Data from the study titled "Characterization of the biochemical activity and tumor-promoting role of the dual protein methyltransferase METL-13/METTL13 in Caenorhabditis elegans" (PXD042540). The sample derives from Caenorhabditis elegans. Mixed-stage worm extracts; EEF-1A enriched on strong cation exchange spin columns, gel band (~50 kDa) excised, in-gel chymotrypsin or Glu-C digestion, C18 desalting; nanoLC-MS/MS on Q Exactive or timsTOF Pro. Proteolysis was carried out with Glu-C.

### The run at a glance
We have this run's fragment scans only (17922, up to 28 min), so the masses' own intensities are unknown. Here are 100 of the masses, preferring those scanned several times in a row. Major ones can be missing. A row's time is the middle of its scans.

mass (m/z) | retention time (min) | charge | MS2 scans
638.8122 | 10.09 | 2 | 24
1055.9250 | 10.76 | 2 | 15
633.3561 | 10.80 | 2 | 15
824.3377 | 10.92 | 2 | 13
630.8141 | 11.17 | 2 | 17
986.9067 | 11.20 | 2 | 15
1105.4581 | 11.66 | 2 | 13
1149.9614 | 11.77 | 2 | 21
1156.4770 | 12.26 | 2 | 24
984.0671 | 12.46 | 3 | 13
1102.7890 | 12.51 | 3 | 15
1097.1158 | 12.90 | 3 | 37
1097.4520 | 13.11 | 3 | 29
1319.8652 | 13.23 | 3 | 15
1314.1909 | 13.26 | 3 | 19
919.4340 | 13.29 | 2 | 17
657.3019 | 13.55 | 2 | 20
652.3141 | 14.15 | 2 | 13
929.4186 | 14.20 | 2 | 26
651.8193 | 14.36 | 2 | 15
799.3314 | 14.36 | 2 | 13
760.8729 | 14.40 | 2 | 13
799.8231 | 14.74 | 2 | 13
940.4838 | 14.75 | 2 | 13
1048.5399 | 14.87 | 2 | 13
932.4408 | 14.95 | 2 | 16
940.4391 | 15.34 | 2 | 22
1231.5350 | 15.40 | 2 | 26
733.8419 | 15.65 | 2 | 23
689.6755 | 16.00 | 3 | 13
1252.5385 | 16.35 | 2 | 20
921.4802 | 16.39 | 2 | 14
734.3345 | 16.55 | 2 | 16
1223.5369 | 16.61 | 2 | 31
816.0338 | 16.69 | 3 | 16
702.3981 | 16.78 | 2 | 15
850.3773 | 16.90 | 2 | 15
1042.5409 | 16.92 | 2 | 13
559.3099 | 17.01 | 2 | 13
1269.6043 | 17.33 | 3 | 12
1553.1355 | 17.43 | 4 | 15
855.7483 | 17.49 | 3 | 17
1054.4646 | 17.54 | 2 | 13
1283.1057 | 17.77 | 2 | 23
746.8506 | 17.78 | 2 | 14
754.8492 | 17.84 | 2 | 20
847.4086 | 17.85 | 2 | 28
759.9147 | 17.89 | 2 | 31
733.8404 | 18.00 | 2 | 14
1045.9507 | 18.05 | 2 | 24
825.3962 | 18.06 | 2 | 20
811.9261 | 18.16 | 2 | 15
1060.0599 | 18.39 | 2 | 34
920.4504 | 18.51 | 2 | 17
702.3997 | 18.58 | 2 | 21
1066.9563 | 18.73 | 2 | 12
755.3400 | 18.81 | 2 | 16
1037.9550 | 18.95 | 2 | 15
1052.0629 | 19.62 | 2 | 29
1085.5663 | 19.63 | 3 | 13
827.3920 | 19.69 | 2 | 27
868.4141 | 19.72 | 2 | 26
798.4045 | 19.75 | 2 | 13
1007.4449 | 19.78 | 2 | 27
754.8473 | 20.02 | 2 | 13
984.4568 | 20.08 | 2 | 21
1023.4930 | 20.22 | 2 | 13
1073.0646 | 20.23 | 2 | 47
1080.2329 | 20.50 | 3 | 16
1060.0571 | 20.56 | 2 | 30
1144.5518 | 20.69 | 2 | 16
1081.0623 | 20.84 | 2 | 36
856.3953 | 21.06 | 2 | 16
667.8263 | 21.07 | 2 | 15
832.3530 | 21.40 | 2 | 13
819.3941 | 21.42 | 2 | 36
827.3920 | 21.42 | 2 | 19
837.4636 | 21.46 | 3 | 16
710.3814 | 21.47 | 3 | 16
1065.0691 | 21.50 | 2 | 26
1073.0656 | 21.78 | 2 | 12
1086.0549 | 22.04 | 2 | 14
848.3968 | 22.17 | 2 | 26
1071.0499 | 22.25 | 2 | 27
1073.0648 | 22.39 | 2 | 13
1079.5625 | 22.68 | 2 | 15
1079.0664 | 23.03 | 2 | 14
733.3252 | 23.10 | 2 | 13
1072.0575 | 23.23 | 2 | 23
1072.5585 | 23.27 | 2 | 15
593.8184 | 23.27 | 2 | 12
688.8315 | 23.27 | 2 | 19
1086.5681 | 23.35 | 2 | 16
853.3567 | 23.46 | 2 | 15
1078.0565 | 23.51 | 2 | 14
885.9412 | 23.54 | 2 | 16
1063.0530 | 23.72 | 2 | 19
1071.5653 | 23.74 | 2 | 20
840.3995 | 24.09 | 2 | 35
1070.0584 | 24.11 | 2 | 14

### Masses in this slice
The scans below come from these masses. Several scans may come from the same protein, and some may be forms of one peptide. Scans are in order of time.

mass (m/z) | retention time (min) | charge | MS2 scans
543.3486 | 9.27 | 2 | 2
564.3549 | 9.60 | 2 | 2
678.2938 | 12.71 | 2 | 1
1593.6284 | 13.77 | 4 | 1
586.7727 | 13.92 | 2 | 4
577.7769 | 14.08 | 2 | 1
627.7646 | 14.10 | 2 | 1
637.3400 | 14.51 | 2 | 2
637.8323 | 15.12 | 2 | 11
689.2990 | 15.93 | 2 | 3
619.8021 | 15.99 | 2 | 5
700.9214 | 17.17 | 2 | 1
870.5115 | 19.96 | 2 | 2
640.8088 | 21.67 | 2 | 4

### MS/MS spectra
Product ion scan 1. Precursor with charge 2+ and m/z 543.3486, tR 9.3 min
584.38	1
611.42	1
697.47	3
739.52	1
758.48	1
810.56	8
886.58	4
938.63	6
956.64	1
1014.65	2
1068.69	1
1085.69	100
Top hit: AKKKQIIKE
Probability: 0.90
Not ruled out: none
From: Eukaryotic translation initiation factor 3 subunit E (eif-3.E, O61820)
Labelled peaks: 584.38 -> b5+ | 697.47 -> b6+ | 758.48 -> y6+ | 810.56 -> b7+ | 886.58 -> y7+ | 1014.65 -> y8+

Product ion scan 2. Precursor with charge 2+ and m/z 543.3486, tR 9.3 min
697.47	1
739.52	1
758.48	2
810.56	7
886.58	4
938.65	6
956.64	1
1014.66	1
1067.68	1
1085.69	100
The same precursor as scan 1 and at about the same time. The peaks in common include scan 1's b6+, b7+, y6+, y7+ and y8+.
Top hit: AKKKQIIKE
Probability: 0.90
Not ruled out: none
From: Eukaryotic translation initiation factor 3 subunit E (eif-3.E, O61820)
Labelled peaks: 697.47 -> b6+ | 758.48 -> y6+ | 810.56 -> b7+ | 886.58 -> y7+ | 938.65 -> b8+ | 1014.66 -> y8+

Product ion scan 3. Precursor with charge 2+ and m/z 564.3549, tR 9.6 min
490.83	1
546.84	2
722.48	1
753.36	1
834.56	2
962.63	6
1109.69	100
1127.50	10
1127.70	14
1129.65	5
Top hit: none found

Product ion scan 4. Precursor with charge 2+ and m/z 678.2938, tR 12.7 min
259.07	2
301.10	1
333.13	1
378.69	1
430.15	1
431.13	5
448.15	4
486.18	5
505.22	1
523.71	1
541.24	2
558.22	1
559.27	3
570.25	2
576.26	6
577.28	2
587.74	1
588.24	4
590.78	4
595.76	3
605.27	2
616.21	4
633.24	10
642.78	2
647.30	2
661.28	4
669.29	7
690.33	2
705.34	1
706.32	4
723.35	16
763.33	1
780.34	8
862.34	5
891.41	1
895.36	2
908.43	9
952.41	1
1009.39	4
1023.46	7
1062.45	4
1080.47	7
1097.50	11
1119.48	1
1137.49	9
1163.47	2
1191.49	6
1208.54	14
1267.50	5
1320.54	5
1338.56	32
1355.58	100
Top hit: AFKNDFGQDGQE
Probability: 0.99
Not ruled out: none
From: vesicle-fusing ATPase (vps-4, Q9BL83)
Labelled peaks: 558.22 -> y5-H2O+ | 595.76 -> b11-H2O++ | 633.24 -> y6+ | 642.78 -> y11++ | 669.29 -> p-H2O++ | 705.34 -> b6-H2O+ | 706.32 -> b6-NH3+ | 723.35 -> b6+ | 891.41 -> b8-NH3+ | 908.43 -> b8+ | 1009.39 -> y9+ | 1023.46 -> b9+ | 1080.47 -> b10+ | 1119.48 -> y10-H2O+ | 1137.49 -> y10+ | 1208.54 -> b11+ | 1355.58 -> p+

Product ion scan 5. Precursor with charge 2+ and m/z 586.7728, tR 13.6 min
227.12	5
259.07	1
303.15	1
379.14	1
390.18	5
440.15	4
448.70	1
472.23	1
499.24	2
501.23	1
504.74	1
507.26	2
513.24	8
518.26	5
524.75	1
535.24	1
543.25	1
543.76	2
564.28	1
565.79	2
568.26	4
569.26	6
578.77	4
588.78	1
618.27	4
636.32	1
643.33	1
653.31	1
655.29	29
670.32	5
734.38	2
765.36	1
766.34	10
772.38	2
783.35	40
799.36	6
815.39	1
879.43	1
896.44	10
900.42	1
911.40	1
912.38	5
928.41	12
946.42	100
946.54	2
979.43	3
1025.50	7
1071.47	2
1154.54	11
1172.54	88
Top hit: no reliable match

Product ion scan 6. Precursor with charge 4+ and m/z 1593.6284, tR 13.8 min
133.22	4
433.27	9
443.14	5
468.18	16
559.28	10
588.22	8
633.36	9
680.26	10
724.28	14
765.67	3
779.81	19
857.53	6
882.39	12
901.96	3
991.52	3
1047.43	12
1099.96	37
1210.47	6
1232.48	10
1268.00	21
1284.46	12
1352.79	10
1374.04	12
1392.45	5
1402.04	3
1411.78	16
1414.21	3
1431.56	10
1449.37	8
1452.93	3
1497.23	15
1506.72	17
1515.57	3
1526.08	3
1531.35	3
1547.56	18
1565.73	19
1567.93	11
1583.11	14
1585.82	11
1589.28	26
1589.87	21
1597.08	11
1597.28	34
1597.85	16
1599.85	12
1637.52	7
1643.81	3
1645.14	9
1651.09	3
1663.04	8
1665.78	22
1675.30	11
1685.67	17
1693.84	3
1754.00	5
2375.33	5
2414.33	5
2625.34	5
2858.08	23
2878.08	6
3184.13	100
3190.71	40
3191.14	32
Top hit: none found

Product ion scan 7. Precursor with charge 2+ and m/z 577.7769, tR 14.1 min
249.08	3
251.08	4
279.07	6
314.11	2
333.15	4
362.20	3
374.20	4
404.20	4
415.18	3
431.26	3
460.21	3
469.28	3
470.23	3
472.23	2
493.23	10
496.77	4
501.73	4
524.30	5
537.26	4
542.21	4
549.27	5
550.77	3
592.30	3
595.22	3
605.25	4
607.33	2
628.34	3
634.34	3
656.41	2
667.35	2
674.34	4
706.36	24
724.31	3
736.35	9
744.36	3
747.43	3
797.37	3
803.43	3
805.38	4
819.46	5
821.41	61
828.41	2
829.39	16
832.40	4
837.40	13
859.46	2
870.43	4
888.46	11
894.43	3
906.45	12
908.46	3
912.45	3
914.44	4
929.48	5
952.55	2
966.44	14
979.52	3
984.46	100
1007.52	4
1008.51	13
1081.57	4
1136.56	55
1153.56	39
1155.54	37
Top hit: GIYDEKSLTE
Probability: 0.99
Not ruled out: none
From: Eukaryotic translation initiation factor 3 subunit E (eif-3.E, O61820)
Labelled peaks: 362.20 -> y3+ | 460.21 -> internal DEKS | 549.27 -> y9++ | 706.36 -> y6+ | 821.41 -> y7+ | 888.46 -> b8-H2O+ | 906.45 -> b8+ | 966.44 -> y8-H2O+ | 979.52 -> a9+ | 984.46 -> y8+ | 1007.52 -> b9+

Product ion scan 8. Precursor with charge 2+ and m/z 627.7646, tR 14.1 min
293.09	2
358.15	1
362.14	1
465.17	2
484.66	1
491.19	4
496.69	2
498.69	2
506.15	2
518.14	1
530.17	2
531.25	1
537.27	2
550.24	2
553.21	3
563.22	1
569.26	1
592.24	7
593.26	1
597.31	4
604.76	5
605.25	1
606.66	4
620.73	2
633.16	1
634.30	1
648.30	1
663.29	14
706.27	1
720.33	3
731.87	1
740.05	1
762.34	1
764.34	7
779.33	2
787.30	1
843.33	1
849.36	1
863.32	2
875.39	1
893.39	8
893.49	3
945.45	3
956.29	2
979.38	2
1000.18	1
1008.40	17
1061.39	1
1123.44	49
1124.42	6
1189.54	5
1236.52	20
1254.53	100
Top hit: MDRM[Oxidation]ITEDDI
Probability: 0.70
Not ruled out: M[Oxidation]DRMITEDDI (prob. 0.30)
Localization is not certain.
From: SOSS complex subunit A homolog (CELE_Y56A3A.31, A0A1C3NSQ4)
Labelled peaks (first sequence): 491.19 -> y4+ | 553.21 -> b9-H2O++ | 592.24 -> y5+ | 663.29 -> b5+ | 764.34 -> b6+ | 893.39 -> b7+ | 1008.40 -> b8+ | 1123.44 -> b9+ | 1254.53 -> p+

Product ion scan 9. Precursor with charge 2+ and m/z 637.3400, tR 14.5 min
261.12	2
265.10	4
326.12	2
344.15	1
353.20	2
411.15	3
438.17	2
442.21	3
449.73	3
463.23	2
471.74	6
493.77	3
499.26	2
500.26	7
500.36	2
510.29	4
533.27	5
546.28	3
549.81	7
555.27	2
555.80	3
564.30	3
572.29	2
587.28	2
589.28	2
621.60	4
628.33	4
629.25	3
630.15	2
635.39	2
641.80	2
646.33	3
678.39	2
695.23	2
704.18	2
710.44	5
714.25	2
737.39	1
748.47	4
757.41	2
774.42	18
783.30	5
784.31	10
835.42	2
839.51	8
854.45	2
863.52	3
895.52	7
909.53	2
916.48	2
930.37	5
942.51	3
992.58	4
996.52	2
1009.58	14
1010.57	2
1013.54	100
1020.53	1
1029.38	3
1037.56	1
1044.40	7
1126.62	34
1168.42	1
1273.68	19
Top hit: TYNGKPIPAAIE
Probability: 0.99
Not ruled out: none
From: Eukaryotic translation initiation factor 3 subunit E (eif-3.E, O61820)
Labelled peaks: 463.23 -> internal YNGK | 500.26 -> y5+ | 546.28 -> b5-H2O+ | 628.33 -> p-H2O++ | 774.42 -> b7+ | 854.45 -> b8-NH3+ | 895.52 -> y9+ | 942.51 -> b9+ | 996.52 -> b10-NH3+ | 1009.58 -> y10+ | 1013.54 -> b10+ | 1126.62 -> b11+ | 1273.68 -> p+

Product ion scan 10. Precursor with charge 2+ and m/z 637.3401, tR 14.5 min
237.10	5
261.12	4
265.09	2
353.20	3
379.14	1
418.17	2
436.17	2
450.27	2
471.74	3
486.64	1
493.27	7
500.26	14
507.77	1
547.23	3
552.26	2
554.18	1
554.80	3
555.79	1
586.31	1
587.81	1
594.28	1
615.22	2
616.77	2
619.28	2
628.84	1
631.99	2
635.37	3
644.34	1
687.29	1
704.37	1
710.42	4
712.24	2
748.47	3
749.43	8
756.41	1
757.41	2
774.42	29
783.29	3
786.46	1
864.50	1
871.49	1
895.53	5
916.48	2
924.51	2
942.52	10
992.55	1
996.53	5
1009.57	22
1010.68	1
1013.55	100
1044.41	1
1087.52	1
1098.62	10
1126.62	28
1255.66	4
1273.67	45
The same precursor as scan 9 and at about the same time. The peaks in common include that scan's b7+, b9+, b10+, b11+, y5+, y9+ and y10+.
Top hit: TYNGKPIPAAIE
Probability: 0.99
Not ruled out: none
From: Eukaryotic translation initiation factor 3 subunit E (eif-3.E, O61820)
Labelled peaks: 418.17 -> b4-H2O+ | 450.27 -> internal PIPAA | 500.26 -> y5+ | 628.84 -> p-NH3++ | 756.41 -> b7-H2O+ | 774.42 -> b7+ | 895.53 -> y9+ | 924.51 -> b9-H2O+ | 942.52 -> b9+ | 992.55 -> y10-NH3+ | 996.53 -> b10-NH3+ | 1009.57 -> y10+ | 1013.55 -> b10+ | 1126.62 -> b11+

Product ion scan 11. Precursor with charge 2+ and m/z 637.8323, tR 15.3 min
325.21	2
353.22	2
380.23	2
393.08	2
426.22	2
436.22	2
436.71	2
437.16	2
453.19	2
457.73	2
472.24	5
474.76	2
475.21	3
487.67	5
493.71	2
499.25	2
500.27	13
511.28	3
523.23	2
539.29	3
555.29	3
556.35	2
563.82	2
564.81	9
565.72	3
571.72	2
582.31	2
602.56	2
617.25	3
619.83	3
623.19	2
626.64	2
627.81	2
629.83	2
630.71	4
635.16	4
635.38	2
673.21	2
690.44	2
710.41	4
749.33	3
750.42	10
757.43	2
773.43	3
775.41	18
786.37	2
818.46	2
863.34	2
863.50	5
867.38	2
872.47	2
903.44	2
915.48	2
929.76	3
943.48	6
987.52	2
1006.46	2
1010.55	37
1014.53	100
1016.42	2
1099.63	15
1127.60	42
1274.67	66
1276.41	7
Against scan 10, the neutral mass is about 0.98 Da heavier. Recurring here: that scan's y5+. Moved by the same mass: scan 10's b7+ to 775.41, b9+ to 943.48, b10+ to 1014.53, b11+ to 1127.60, y10+ to 1010.55.
Top hit: TYN[Deamidated]GKPIPAAIE
Probability: 0.95
Not ruled out: none
From: Eukaryotic translation initiation factor 3 subunit E (eif-3.E, O61820)
Labelled peaks: 353.22 -> internal IPAA | 437.16 -> b4+ | 472.24 -> b9++ | 499.25 -> b10-NH3++ | 500.27 -> y5+ | 710.41 -> y7+ | 775.41 -> b7+ | 872.47 -> b8+ | 943.48 -> b9+ | 1010.55 -> y10+ | 1014.53 -> b10+ | 1127.60 -> b11+

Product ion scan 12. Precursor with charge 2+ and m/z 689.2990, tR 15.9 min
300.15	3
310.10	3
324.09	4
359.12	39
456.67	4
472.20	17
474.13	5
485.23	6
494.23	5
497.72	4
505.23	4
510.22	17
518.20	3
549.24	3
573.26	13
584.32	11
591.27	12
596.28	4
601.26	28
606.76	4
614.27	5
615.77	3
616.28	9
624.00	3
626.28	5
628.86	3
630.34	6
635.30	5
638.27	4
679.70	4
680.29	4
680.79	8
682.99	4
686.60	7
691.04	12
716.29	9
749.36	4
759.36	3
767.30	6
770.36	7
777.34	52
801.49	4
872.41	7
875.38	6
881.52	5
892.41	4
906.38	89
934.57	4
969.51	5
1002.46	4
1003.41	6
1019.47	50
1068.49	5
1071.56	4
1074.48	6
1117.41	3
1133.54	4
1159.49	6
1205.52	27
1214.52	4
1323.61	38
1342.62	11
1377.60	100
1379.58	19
Top hit: DGWIEDASERAE
Probability: 0.99
Not ruled out: none
From: Cell division cycle 5-like protein (cdc-5l, G5EFC4)
Labelled peaks: 573.26 -> y5-H2O+ | 591.27 -> y5+ | 601.26 -> b5+ | 606.76 -> b11-H2O++ | 615.77 -> b11++ | 680.29 -> p-H2O++ | 680.79 -> p-NH3++ | 716.29 -> b6+ | 777.34 -> y7+ | 906.38 -> y8+ | 1003.41 -> b9+ | 1019.47 -> y9+ | 1159.49 -> b10+

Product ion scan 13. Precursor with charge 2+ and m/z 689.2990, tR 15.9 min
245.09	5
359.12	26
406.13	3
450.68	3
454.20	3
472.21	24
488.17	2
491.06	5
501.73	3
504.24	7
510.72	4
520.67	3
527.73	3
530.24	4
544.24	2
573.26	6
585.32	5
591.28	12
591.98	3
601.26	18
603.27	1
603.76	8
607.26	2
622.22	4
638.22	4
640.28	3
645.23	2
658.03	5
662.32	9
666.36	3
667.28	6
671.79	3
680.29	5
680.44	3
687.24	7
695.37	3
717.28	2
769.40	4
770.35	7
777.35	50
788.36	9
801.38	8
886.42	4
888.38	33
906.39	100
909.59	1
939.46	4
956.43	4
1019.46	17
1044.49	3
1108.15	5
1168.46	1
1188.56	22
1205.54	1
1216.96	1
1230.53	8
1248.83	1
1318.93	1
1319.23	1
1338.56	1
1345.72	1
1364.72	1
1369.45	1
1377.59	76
The same precursor as scan 12 and at about the same time. Recurring here: scan 12's b5+, y5+, y7+, y8+ and y9+.
Top hit: DGWIEDASERAE
Probability: 0.99
Not ruled out: none
From: Cell division cycle 5-like protein (cdc-5l, G5EFC4)
Labelled peaks: 454.20 -> b4-H2O+ | 472.21 -> b4+ | 501.73 -> y9-NH3++ | 504.24 -> y4+ | 544.24 -> internal WIED | 573.26 -> y5-H2O+ | 591.28 -> y5+ | 601.26 -> b5+ | 603.27 -> y10++ | 607.26 -> b11-NH3++ | 662.32 -> y6+ | 680.29 -> p-H2O++ | 777.35 -> y7+ | 888.38 -> y8-H2O+ | 906.39 -> y8+ | 1019.46 -> y9+ | 1205.54 -> y10+ | 1230.53 -> b11+ | 1377.59 -> p+

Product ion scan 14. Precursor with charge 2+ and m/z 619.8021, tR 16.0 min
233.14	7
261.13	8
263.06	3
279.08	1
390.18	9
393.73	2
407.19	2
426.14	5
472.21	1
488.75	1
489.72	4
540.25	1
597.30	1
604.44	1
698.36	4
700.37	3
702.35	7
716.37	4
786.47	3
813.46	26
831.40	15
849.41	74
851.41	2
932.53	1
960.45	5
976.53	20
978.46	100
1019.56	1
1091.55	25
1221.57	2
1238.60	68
Top hit: FIEPRGIYDE
Probability: 0.99
Not ruled out: none
From: Eukaryotic translation initiation factor 3 subunit E (eif-3.E, O61820)
Labelled peaks: 700.37 -> b6+ | 702.35 -> internal PRGIYD | 813.46 -> b7+ | 831.40 -> y7-H2O+ | 849.41 -> y7+ | 960.45 -> y8-H2O+ | 976.53 -> b8+ | 978.46 -> y8+ | 1091.55 -> b9+ | 1238.60 -> p+

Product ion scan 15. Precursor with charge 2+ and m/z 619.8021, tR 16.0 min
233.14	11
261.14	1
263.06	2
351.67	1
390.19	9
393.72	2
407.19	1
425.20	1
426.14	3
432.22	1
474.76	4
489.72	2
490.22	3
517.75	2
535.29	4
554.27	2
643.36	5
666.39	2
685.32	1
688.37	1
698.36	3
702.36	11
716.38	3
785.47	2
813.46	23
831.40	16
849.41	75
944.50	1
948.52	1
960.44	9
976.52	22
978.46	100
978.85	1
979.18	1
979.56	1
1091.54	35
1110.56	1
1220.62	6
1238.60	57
The same precursor as scan 14 and at about the same time. Shared peaks include scan 14's b7+, b8+, b9+, y7+ and y8+.
Top hit: FIEPRGIYDE
Probability: 0.99
Not ruled out: none
From: Eukaryotic translation initiation factor 3 subunit E (eif-3.E, O61820)
Labelled peaks: 425.20 -> y7++ | 643.36 -> b5+ | 702.36 -> internal PRGIYD | 785.47 -> a7+ | 813.46 -> b7+ | 831.40 -> y7-H2O+ | 849.41 -> y7+ | 960.44 -> y8-H2O+ | 976.52 -> b8+ | 978.46 -> y8+ | 1091.54 -> b9+ | 1238.60 -> p+

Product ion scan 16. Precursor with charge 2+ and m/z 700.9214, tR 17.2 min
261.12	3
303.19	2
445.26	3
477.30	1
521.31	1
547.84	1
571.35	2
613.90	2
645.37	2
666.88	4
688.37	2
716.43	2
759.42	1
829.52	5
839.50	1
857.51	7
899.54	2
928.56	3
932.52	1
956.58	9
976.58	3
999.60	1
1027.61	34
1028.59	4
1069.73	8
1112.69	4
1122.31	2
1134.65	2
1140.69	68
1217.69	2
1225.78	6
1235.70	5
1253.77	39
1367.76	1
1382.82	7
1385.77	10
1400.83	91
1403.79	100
Top hit: LKSKVDSVVAILE
Probability: 0.90
Not ruled out: none
From: Eukaryotic translation initiation factor 3 subunit E (eif-3.E, O61820)
Labelled peaks: 829.52 -> a8+ | 839.50 -> b8-H2O+ | 857.51 -> b8+ | 956.58 -> b9+ | 1027.61 -> b10+ | 1140.69 -> b11+ | 1225.78 -> a12+ | 1253.77 -> b12+ | 1400.83 -> p+

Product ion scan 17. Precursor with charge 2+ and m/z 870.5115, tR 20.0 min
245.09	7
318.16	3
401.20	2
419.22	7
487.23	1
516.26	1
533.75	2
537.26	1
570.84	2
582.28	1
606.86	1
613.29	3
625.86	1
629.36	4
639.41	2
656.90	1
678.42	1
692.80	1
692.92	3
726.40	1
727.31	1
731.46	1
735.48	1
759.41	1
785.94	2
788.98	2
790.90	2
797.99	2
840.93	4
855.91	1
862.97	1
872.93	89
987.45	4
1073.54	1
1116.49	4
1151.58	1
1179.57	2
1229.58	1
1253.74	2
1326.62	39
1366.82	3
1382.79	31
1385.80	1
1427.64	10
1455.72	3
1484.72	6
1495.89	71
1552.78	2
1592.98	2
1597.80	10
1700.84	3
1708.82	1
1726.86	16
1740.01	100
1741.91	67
Top hit: LKSKVDSVVAILEIPE
Probability: 0.60
Not ruled out: none
From: Eukaryotic translation initiation factor 3 subunit E (eif-3.E, O61820), if the peptide is right
Labelled peaks: 570.84 -> b11++ | 1495.89 -> b14+ | 1592.98 -> b15+ | 1740.01 -> p+

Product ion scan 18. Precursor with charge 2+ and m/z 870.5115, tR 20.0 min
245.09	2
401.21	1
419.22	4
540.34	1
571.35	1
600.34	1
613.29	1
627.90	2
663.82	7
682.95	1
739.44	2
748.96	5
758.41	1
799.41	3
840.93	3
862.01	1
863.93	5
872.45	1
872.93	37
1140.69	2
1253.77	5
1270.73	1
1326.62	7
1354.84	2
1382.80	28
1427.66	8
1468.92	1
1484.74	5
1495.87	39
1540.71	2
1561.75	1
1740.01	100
Top hit: LKSKVDSVVAILEIPE
Probability: 0.60
Not ruled out: none
From: Eukaryotic translation initiation factor 3 subunit E (eif-3.E, O61820), if the peptide is right
Labelled peaks: 739.44 -> b14-H2O++ | 862.01 -> p-NH3++ | 1140.69 -> b11+ | 1253.77 -> b12+ | 1382.80 -> b13+ | 1740.01 -> p+

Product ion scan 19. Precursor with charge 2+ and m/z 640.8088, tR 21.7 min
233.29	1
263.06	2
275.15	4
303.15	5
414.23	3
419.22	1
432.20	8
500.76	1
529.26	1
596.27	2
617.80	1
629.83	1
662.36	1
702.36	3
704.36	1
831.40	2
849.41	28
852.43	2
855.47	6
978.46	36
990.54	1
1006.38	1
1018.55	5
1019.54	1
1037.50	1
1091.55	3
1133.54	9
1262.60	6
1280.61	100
Compared with scan 14, this peptide measures about 42.01 Da heavier. Recurring here: that scan's y7+ and y8+. Shifted by that mass: that scan's b7+ to 855.47, b8+ to 1018.55, b9+ to 1133.54.
Top hit: [Acetyl]-FIEPRGIYDE
Probability: 0.85
Not ruled out: none
From: Eukaryotic translation initiation factor 3 subunit E (eif-3.E, O61820)
Labelled peaks: 500.76 -> b8-H2O++ | 529.26 -> b4+ | 596.27 -> y5+ | 702.36 -> internal PRGIYD | 831.40 -> y7-H2O+ | 849.41 -> y7+ | 855.47 -> b7+ | 978.46 -> y8+ | 990.54 -> a8+ | 1018.55 -> b8+ | 1091.55 -> y9+ | 1133.54 -> b9+

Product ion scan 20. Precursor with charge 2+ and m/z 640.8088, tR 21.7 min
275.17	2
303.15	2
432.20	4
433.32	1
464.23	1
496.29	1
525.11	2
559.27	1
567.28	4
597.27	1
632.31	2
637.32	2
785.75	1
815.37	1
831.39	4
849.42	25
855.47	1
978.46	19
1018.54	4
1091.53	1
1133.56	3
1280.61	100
Same precursor as scan 19 and at about the same time. Shared peaks include that scan's b7+, b8+, b9+, y7+, y8+ and y9+.
Top hit: [Acetyl]-FIEPRGIYDE
Probability: 0.90
Not ruled out: none
From: Eukaryotic translation initiation factor 3 subunit E (eif-3.E, O61820)
Labelled peaks: 496.29 -> internal IEPR | 567.28 -> b9++ | 831.39 -> y7-H2O+ | 849.42 -> y7+ | 855.47 -> b7+ | 978.46 -> y8+ | 1018.54 -> b8+ | 1091.53 -> y9+ | 1133.56 -> b9+ | 1280.61 -> p+

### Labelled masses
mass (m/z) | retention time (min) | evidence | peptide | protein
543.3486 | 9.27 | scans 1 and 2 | AKKKQIIKE | eif-3.E
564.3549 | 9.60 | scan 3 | no label | -
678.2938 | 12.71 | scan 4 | AFKNDFGQDGQE | vps-4
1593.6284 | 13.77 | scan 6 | no label | -
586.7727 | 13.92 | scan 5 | no label | -
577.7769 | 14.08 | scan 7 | GIYDEKSLTE | eif-3.E
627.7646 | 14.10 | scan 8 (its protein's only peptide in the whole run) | MDRM[Oxidation]ITEDDI (site uncertain) | SOSS complex subunit A homolog (A0A1C3NSQ4) (rests on one peptide)
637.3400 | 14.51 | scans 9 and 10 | TYNGKPIPAAIE | eif-3.E
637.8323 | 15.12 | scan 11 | TYN[Deamidated]GKPIPAAIE | eif-3.E
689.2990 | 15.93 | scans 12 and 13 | DGWIEDASERAE | cdc-5l
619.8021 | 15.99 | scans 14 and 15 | FIEPRGIYDE | eif-3.E
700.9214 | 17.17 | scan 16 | LKSKVDSVVAILE | eif-3.E
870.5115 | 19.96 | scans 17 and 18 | LKSKVDSVVAILEIPE (uncertain) | eif-3.E, if the peptide is right
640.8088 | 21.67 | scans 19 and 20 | [Acetyl]-FIEPRGIYDE | eif-3.E

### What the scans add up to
- Scans 1, 2, 7, 9, 10, 11, 14, 15, 16, 19 and 20: 5 peptides of Eukaryotic translation initiation factor 3 subunit E (eif-3.E, O61820). These scans cover residues 25-39, 57-77 and 81-93 of its 432 residues. Scans 17 and 18 may belong here too.